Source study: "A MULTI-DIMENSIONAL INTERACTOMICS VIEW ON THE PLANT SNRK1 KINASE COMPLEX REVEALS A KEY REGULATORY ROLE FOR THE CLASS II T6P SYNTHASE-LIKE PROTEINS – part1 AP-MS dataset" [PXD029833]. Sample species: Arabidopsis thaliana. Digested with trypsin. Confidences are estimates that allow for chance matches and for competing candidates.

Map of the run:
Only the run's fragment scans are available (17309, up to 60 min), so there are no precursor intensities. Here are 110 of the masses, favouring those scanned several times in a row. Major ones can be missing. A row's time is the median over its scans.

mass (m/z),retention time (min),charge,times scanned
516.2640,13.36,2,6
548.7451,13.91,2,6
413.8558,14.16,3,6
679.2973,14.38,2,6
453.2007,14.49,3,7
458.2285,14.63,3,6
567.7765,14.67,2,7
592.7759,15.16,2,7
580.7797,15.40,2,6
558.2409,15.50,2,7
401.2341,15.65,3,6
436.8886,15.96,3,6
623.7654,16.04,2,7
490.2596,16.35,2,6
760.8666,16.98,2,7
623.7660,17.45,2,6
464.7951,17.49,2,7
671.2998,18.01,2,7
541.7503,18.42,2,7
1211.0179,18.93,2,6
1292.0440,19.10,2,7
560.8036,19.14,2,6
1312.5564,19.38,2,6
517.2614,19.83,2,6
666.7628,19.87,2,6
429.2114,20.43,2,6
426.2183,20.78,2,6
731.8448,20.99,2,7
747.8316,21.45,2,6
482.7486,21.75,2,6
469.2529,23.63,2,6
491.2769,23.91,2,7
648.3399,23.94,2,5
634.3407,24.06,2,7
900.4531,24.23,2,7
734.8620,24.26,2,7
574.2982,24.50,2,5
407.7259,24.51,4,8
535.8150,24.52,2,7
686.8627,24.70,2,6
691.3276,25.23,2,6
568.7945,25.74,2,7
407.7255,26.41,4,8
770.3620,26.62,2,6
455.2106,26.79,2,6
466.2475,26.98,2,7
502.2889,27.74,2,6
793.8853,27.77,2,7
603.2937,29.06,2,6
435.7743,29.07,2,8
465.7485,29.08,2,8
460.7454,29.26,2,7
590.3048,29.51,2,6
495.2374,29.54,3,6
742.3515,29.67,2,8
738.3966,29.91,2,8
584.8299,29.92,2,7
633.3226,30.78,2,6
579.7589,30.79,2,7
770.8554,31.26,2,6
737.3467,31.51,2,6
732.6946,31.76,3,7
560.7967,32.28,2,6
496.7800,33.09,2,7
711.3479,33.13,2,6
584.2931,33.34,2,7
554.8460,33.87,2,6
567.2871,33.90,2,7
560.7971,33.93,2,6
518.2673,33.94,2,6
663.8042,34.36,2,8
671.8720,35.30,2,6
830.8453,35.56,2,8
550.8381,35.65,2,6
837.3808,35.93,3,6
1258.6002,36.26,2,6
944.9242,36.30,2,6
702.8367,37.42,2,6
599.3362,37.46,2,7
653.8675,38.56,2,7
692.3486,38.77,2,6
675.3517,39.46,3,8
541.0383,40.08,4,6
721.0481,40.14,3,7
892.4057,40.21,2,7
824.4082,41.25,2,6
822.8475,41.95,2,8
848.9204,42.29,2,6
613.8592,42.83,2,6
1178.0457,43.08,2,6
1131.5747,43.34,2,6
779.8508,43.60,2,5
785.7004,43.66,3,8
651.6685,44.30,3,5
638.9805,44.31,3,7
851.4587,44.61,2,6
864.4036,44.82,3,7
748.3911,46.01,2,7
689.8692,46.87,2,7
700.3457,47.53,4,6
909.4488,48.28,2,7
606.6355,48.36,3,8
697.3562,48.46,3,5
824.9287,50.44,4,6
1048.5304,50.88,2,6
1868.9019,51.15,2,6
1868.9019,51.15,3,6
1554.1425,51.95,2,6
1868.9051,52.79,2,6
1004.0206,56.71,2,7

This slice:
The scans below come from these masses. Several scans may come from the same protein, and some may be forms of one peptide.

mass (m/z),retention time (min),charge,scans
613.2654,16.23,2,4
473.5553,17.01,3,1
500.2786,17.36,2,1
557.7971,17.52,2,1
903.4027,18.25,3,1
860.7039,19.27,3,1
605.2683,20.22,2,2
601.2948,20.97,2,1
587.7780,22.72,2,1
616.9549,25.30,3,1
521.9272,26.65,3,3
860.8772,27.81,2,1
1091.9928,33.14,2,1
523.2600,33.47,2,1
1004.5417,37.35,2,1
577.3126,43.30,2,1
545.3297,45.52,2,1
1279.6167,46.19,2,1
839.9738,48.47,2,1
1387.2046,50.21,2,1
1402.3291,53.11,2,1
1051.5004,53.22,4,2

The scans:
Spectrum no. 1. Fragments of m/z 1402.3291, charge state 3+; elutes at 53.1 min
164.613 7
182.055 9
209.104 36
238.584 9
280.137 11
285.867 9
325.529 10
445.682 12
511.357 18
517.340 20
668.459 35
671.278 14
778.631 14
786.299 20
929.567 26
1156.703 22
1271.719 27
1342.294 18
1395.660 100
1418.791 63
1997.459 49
Assignments: 517.340: y(5), 929.567: y(9), 1156.703: y(11), 1271.719: y(12), 1418.791: y(13), 209.104: b(2), 280.137: b(3), 671.278: b(6), 786.299: b(7)
Shortlist:
1. AHAEDFDAEEGELIKEEN[+0.9840]EQEEEIFDQVGEILGTLVK selected as M+1, 45%
2. AHAEDFDAEEGELIKEENEQEEEIFDQVGEILGTLVK selected as M+2, 35%
3. AHAEDFDAEEGELIKEENEQ[+0.9840]EEEIFDQVGEILGTLVK selected as M+1, 10%

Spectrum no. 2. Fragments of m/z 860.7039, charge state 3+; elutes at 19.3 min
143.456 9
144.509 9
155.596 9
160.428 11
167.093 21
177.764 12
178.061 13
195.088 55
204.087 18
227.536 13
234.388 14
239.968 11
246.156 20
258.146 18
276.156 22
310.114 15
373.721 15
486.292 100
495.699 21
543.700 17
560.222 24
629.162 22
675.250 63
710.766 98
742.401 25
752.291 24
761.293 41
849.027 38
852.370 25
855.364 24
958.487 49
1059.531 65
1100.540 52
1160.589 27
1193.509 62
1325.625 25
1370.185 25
Assignments: 276.156: y(2), 486.292: y(4), 742.401: y(6), 958.487: y(8), 1059.531: y(9), 1160.589: y(10), 1193.509: y(21)++, 195.088: b(2), 310.114: b(3), 495.699: b(9)++, 560.222: b(10)++, 675.250: b(12)++, 710.766: b(13)++, 761.293: b(14)++, 258.146: y(2)-H2O, 752.291: b(14)-H2O++, 167.093: a(2)
Shortlist:
1. GHDADVEHEEDDATTSEQQPIEK, 99%

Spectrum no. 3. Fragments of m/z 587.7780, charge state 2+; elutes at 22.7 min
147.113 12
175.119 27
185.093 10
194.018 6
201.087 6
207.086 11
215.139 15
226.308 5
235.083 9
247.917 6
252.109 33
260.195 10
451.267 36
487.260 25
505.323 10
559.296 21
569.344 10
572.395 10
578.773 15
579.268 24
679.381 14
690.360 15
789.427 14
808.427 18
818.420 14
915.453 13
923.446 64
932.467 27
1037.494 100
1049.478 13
Assignments: 175.119: y(1), 451.267: y(3), 679.381: y(5), 808.427: y(6), 923.446: y(7), 1037.494: y(8), 252.109: b(2), 235.083: b(2)-NH3, 578.773: p-H2O++, 579.268: p-NH3++
Shortlist:
1. HNDEIDYIR, 99%

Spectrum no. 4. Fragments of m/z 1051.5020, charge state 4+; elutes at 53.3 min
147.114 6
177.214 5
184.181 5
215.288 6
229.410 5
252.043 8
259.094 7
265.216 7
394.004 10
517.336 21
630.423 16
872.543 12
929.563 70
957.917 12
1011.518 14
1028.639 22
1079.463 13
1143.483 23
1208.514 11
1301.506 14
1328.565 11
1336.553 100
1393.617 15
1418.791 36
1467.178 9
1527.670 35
Assignments: 147.114: y(1), 517.336: y(5), 630.423: y(6), 872.543: y(8), 929.563: y(9), 1028.639: y(10), 1418.791: y(13), 1301.506: b(12), 1527.670: b(14), 1336.553: b(23)++, 259.094: internal EE
Shortlist:
1. AHAEDFDAEEGELIKEENEQEEEIFDQVGEILGTLVK, 90%

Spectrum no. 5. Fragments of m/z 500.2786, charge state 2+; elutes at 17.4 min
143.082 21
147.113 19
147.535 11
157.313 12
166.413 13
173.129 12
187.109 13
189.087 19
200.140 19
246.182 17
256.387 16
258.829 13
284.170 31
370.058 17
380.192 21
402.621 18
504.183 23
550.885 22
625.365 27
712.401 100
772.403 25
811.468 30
Assignments: 147.113: y(1), 284.170: y(2), 625.365: y(5), 712.401: y(6), 811.468: y(7), 189.087: b(2), 187.109: internal VS, 380.192: internal IEH
Shortlist:
1. STVSVIEHK, 99%

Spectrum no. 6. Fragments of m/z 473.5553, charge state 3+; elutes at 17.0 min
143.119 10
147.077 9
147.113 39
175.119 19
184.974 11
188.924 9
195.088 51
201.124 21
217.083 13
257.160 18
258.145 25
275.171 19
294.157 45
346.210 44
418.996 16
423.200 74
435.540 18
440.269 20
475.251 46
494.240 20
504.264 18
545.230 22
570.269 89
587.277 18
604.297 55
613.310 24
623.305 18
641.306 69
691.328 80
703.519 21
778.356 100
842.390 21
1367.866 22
Assignments: 147.113: y(1), 275.171: y(2), 346.210: y(3), 475.251: y(4), 604.297: y(5), 691.328: y(6), 778.356: y(7), 195.088: b(2), 294.157: b(3), 423.200: b(4), 570.269: b(5), 641.306: b(6), 257.160: y(2)-H2O, 258.145: y(2)-NH3, 613.310: a(6), 217.083: internal SE
Shortlist:
1. GHVEFASSEEAQK, 99%

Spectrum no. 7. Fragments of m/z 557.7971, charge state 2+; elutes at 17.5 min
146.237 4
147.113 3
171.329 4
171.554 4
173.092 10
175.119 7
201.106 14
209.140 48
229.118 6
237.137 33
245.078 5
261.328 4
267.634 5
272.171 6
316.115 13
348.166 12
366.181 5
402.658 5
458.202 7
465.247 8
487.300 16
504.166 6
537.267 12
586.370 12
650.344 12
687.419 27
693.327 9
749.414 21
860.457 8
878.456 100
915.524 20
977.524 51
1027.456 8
Assignments: 175.119: y(1), 537.267: y(5), 650.344: y(6), 749.414: y(7), 878.456: y(8), 977.524: y(9), 237.137: b(2), 366.181: b(3), 465.247: b(4), 860.457: y(8)-H2O, 348.166: b(3)-H2O, 209.140: a(2), 229.118: internal VE
Shortlist:
1. HVEVLSTSSR, 99%

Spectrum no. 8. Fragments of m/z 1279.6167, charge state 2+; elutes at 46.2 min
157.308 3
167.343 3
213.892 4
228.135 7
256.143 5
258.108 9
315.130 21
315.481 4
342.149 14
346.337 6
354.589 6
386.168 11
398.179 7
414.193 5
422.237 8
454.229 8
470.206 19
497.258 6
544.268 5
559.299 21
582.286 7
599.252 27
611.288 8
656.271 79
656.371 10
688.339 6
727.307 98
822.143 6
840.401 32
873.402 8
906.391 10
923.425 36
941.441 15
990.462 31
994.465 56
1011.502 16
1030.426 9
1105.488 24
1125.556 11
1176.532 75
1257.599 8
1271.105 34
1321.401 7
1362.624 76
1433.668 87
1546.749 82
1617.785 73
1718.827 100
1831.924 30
Assignments: 422.237: y(3), 559.299: y(4), 688.339: y(5), 990.462: y(8), 1105.488: y(9), 1176.532: y(10), 1362.624: y(12), 1433.668: y(13), 1546.749: y(14), 1617.785: y(15), 1718.827: y(16), 1831.924: y(17), 342.149: b(3), 470.206: b(4), 599.252: b(5), 656.271: b(6), 727.307: b(7), 840.401: b(8), 941.441: b(9), 1125.556: b(11), 1257.599: y(11)-H2O, 923.425: b(9)-H2O, 994.465: b(10)-H2O, 1271.105: p-NH3++, 228.135: internal VQ, 258.108: internal QE, 315.130: internal QEG, 386.168: internal QEGA
Shortlist:
1. [-17.0265]-QMVQEGALTALASVADSSQEHFQK, 99%

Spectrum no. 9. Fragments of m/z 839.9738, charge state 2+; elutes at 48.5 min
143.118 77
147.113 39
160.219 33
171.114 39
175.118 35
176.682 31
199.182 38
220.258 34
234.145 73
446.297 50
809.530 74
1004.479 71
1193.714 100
Assignments: 147.113: y(1), 234.145: y(2), 446.297: y(4), 809.530: y(7), 1193.714: y(11), 171.114: b(2), 143.118: a(2)
Shortlist:
1. GLEDAGDLVLHIVLSK, 90%

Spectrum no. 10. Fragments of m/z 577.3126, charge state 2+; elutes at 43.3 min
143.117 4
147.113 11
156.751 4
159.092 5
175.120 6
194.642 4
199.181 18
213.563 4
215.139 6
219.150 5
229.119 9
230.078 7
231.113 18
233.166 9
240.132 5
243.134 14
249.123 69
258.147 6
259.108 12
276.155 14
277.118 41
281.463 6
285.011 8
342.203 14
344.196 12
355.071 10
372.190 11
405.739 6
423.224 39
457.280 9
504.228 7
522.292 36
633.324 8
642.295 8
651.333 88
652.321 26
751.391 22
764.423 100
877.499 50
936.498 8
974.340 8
Assignments: 147.113: y(1), 276.155: y(2), 423.224: y(3), 522.292: y(4), 651.333: y(5), 764.423: y(6), 877.499: y(7), 277.118: b(2), 258.147: y(2)-H2O, 633.324: y(5)-H2O, 259.108: b(2)-H2O, 372.190: b(3)-H2O, 249.123: a(2), 215.139: internal IE-CO, 229.119: internal EV, 243.134: internal IE, 342.203: internal IEV
Shortlist:
1. EFIIEVFEK, 99%

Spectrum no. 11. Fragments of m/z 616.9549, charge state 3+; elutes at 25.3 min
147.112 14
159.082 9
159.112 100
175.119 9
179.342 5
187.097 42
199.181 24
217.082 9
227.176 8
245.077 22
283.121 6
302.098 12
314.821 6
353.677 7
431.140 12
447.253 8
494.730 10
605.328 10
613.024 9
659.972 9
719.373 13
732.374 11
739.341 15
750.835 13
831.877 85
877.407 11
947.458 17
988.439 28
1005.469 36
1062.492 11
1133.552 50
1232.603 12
Assignments: 147.112: y(1), 447.253: y(4), 605.328: y(6), 719.373: y(7), 1062.492: y(10), 1133.552: y(11), 1232.603: y(12), 831.877: y(16)++, 159.112: a(2), 217.082: internal ED-CO, 245.077: internal ED, 302.098: internal GED, 431.140: internal GEDE
Shortlist:
1. SVGEDEVADDLNASGDKK, 90%

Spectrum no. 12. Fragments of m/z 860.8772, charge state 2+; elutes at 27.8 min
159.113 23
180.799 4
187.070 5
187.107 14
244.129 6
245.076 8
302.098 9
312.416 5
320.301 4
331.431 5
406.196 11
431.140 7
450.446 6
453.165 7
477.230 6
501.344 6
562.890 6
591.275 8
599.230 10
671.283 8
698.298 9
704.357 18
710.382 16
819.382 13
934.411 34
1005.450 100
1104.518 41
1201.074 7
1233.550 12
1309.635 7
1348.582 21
Relative to scan 11, this peptide measures about 128.10 Da lighter. Shifted by that mass: that scan's y(6) to 477.230 (y(5) here), y(7) to 591.275 (y(6) here), y(11) to 1005.450 (y(10) here), y(12) to 1104.518 (y(11) here).
Assignments: 406.196: y(4), 477.230: y(5), 591.275: y(6), 704.357: y(7), 819.382: y(8), 934.411: y(9), 1005.450: y(10), 1104.518: y(11), 1233.550: y(12), 1348.582: y(13), 187.107: b(2), 244.129: b(3), 599.230: b(6)-H2O, 698.298: b(7)-H2O, 159.113: a(2), 187.070: internal GE, 245.076: internal ED, 302.098: internal GED, 431.140: internal GEDE
Shortlist:
1. SVGEDEVADDLNASGDK, 99%

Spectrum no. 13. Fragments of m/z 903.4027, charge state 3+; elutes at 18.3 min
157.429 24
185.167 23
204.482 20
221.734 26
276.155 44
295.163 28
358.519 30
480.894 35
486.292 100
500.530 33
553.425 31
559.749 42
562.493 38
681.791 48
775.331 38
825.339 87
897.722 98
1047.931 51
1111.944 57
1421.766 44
Compared with scan 2, this peptide measures about 128.10 Da heavier. Recurring here: that scan's y(2) and y(4). Moved by the same mass, divided by the ion's charge: that scan's b(9)++ to 559.749 (b(10)++ here), b(14)++ to 825.339 (b(15)++ here).
Assignments: 276.155: y(2), 486.292: y(4), 559.749: b(10)++, 681.791: b(12)++, 825.339: b(15)++, 1047.931: b(19)++, 1111.944: b(20)++, 897.722: p-NH3+++
Shortlist:
1. KGHDADVEHEEDDATTSEQQPIEK, 90%

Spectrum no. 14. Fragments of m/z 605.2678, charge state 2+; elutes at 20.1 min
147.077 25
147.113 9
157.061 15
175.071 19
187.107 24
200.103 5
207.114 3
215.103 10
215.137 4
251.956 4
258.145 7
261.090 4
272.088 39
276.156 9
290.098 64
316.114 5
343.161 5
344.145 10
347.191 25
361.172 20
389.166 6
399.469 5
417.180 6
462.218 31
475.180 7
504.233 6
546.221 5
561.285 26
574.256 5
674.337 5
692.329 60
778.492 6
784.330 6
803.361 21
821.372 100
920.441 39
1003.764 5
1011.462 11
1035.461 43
Assignments: 147.113: y(1), 276.156: y(2), 347.191: y(3), 462.218: y(4), 561.285: y(5), 692.329: y(6), 821.372: y(7), 920.441: y(8), 1035.461: y(9), 175.071: b(2), 290.098: b(3), 389.166: b(4), 258.145: y(2)-H2O, 803.361: y(7)-H2O, 157.061: b(2)-H2O, 272.088: b(3)-H2O, 147.077: a(2), 361.172: a(4), 187.107: internal DV-CO, 215.103: internal DV, 261.090: internal EM, 316.114: internal DAE, 344.145: internal DVE, 417.180: internal MVDA
Shortlist:
1. SSDVEMVDAEK, 99%

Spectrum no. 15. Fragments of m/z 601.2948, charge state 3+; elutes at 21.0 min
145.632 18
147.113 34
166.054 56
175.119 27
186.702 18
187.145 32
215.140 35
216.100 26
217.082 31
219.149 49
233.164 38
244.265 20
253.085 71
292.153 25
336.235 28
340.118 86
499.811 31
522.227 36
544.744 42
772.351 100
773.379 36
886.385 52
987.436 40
Assignments: -
Shortlist: no reliable match

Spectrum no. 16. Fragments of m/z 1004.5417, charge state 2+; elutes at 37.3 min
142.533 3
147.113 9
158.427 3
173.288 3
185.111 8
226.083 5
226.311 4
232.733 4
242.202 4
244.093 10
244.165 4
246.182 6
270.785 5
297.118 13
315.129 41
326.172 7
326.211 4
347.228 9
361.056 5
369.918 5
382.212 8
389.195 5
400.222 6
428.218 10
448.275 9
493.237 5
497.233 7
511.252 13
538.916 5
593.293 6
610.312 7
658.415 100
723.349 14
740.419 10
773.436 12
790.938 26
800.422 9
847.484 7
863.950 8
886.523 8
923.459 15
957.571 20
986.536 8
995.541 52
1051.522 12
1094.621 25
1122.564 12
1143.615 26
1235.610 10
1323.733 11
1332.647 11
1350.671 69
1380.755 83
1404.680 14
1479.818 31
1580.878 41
Assignments: 147.113: y(1), 246.182: y(2), 347.228: y(3), 448.275: y(4), 658.415: y(6), 773.436: y(7), 886.523: y(8), 957.571: y(9), 1094.621: y(10), 1323.733: y(12), 1380.755: y(13), 1479.818: y(14), 740.419: y(14)++, 1580.878: y(15), 790.938: y(15)++, 847.484: y(16)++, 244.093: b(2), 315.129: b(3), 428.218: b(4), 1051.522: b(10), 1122.564: b(11), 1350.671: b(13), 226.083: b(2)-H2O, 297.118: b(3)-H2O, 511.252: b(5)-H2O, 610.312: b(6)-H2O, 1332.647: b(13)-H2O, 400.222: a(4), 995.541: p-H2O++, 326.172: internal LDP
Shortlist:
1. ENAITVGTQHALDPLTTVK, 99%

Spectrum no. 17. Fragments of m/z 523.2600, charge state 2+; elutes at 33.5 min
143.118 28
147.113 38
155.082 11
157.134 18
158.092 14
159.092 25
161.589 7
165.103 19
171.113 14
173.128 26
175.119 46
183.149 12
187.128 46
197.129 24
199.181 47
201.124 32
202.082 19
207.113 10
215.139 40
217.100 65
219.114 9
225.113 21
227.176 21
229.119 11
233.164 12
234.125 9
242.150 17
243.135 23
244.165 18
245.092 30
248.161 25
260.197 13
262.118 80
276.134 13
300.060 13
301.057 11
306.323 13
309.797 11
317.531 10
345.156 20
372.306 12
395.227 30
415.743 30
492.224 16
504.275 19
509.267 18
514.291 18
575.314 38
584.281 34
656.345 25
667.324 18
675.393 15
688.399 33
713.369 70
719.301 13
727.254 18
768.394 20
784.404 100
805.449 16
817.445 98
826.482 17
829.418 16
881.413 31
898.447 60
Assignments: 147.113: y(1), 248.161: y(2), 395.227: y(3), 509.267: y(4), 656.345: y(5), 713.369: y(6), 784.404: y(7), 898.447: y(8), 262.118: b(2), 881.413: y(8)-NH3, 245.092: b(2)-NH3, 234.125: a(2), 276.134: internal AGF
Shortlist:
1. FNAGFNFTK, 99%

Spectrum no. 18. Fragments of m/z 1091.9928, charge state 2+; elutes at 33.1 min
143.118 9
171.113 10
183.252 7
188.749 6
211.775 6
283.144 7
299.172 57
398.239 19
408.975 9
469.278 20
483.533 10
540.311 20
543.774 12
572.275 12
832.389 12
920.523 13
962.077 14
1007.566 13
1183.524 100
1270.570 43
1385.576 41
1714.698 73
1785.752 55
Assignments: 572.275: y(4), 1183.524: y(10), 1270.570: y(11), 1385.576: y(12), 1714.698: y(15), 1785.752: y(16), 171.113: b(2), 299.172: b(3), 398.239: b(4), 469.278: b(5), 540.311: b(6), 143.118: a(2)
Shortlist:
1. GLQVAAEEDSPGEAQEDFYK, 90%

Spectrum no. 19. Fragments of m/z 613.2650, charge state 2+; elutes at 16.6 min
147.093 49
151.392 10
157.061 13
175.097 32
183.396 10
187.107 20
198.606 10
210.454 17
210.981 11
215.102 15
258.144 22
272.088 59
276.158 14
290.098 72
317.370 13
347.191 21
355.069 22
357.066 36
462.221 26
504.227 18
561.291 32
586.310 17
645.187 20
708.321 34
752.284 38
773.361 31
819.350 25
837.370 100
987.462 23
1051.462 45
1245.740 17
Relative to scan 14, this peptide measures about 15.99 Da heavier. The peaks in common include that scan's b(3), y(2), y(3), y(4) and y(5). Moved by the same mass: that scan's y(6) to 708.321, y(7) to 837.370, y(9) to 1051.462.
Assignments: 276.158: y(2), 347.191: y(3), 462.221: y(4), 561.291: y(5), 708.321: y(6), 837.370: y(7), 1051.462: y(9), 290.098: b(3), 258.144: y(2)-H2O, 819.350: y(7)-H2O, 987.462: y(9)-CH4SO, 157.061: b(2)-H2O, 272.088: b(3)-H2O, 187.107: internal DV-CO, 215.102: internal DV
Shortlist:
1. SSDVEM[+15.9949]VDAEK, 99%

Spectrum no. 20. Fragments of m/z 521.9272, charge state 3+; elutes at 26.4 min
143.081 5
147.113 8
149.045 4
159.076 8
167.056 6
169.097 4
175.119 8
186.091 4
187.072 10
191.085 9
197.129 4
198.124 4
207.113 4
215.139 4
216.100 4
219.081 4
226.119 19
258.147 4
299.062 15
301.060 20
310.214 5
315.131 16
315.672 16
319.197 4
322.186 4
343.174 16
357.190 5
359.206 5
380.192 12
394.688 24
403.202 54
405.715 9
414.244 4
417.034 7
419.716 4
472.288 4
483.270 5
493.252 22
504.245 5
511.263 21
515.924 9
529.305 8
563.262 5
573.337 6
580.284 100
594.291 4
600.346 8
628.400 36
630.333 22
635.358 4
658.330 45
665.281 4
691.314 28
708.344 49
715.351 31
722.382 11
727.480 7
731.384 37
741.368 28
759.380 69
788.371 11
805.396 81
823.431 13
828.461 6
Assignments: 175.119: y(1), 322.186: y(2), 493.252: y(4), 580.284: y(5), 708.344: y(6), 805.396: y(7), 403.202: y(7)++, 187.072: b(2), 343.174: b(3), 511.263: b(5), 658.330: b(6), 759.380: b(7), 380.192: b(7)++, 563.262: y(5)-NH3, 691.314: y(6)-NH3, 788.371: y(7)-NH3, 394.688: y(7)-NH3++, 741.368: b(7)-H2O, 419.716: b(8)-H2O++, 159.076: a(2), 483.270: a(5), 630.333: a(6), 731.384: a(7), 515.924: p-H2O+++, 169.097: internal PA, 198.124: internal PQ-CO, 216.100: internal QS, 226.119: internal PQ
Shortlist:
1. GERPAFTPQSGNFR, 99%

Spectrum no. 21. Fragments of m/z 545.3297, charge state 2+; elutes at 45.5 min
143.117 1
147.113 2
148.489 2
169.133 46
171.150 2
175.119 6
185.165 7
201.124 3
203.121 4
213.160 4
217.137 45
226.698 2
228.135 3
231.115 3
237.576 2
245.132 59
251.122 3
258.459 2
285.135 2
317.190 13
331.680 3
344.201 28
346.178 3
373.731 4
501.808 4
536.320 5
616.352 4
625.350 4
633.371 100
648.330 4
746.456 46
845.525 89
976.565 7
Assignments: -
Shortlist: none found

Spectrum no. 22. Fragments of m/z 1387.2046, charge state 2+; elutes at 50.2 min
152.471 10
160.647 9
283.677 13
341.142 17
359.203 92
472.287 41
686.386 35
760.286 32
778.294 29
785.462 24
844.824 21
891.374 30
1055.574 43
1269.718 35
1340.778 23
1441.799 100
Assignments: 359.203: y(3), 472.287: y(4), 686.386: y(6), 785.462: y(7), 1055.574: y(10), 1269.718: y(12), 1441.799: y(14), 778.294: b(7), 891.374: b(8), 760.286: b(7)-H2O
Shortlist:
1. LSMESDDIVENVTATLNGVVDVLPSR, 90%

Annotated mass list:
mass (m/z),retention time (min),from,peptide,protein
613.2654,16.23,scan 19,SSDVEM[+15.9949]VDAEK,NUCL1
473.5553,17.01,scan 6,GHVEFASSEEAQK,NUCL1
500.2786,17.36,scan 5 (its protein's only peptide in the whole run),STVSVIEHK,VIP2 (rests on one peptide)
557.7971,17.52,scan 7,HVEVLSTSSR,SYT1
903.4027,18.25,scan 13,KGHDADVEHEEDDATTSEQQPIEK,LARP6B
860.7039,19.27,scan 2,GHDADVEHEEDDATTSEQQPIEK,LARP6B
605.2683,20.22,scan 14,SSDVEMVDAEK,NUCL1
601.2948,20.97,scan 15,unlabelled,-
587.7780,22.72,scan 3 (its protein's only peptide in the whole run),HNDEIDYIR,hypothetical protein (A0A7G2EVA7) (rests on one peptide)
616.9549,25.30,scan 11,SVGEDEVADDLNASGDKK,hypothetical protein (A0A178VXM8)
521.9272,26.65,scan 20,GERPAFTPQSGNFR,NUCL1
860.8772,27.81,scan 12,SVGEDEVADDLNASGDK,hypothetical protein (A0A178VXM8)
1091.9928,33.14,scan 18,GLQVAAEEDSPGEAQEDFYK,CAMTA6
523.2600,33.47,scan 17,FNAGFNFTK,VDAC3
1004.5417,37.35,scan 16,ENAITVGTQHALDPLTTVK,VDAC3
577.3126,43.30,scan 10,EFIIEVFEK,GRP23
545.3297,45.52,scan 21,unlabelled,-
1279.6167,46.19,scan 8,[-17.0265]-QMVQEGALTALASVADSSQEHFQK,Emb2734 (A0A178UQ41)
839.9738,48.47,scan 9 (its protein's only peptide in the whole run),GLEDAGDLVLHIVLSK,SKIP16 (rests on one peptide)
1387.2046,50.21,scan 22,LSMESDDIVENVTATLNGVVDVLPSR,hypothetical protein (A0A178VXM8)
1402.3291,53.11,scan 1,AHAEDFDAEEGELIKEEN[+0.9840]EQEEEIFDQVGEILGTLVK selected as M+1 (uncertain),Emb2734 (A0A178UQ41)
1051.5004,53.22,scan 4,AHAEDFDAEEGELIKEENEQEEEIFDQVGEILGTLVK,Emb2734 (A0A178UQ41)

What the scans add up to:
- Scans 1, 4 and 8: 2 peptides of Emb2734 (AXX17_At5g19740, A0A178UQ41). These scans cover residues 518-541 and 834-870 of its 1116 residues.
- Scans 2 and 13: 2 peptides of La-related protein 6B (LARP6B, O80567). These scans cover residues 396-419 of its 545 residues.
- Scans 6, 14, 19 and 20: 3 peptides of Nucleolin 1 (NUCL1, Q9FVQ1). These scans cover residues 269-279, 341-353 and 379-392 of its 557 residues.
- Scans 11, 12 and 22: 3 peptides of hypothetical protein (At2g42650, A0A178VXM8). These scans cover residues 194-219 and 307-324 of its 372 residues.
- Scans 16 and 17: 2 peptides of Mitochondrial outer membrane protein porin 3 (VDAC3, Q9SMX3). These scans cover residues 158-166 and 208-226 of its 274 residues.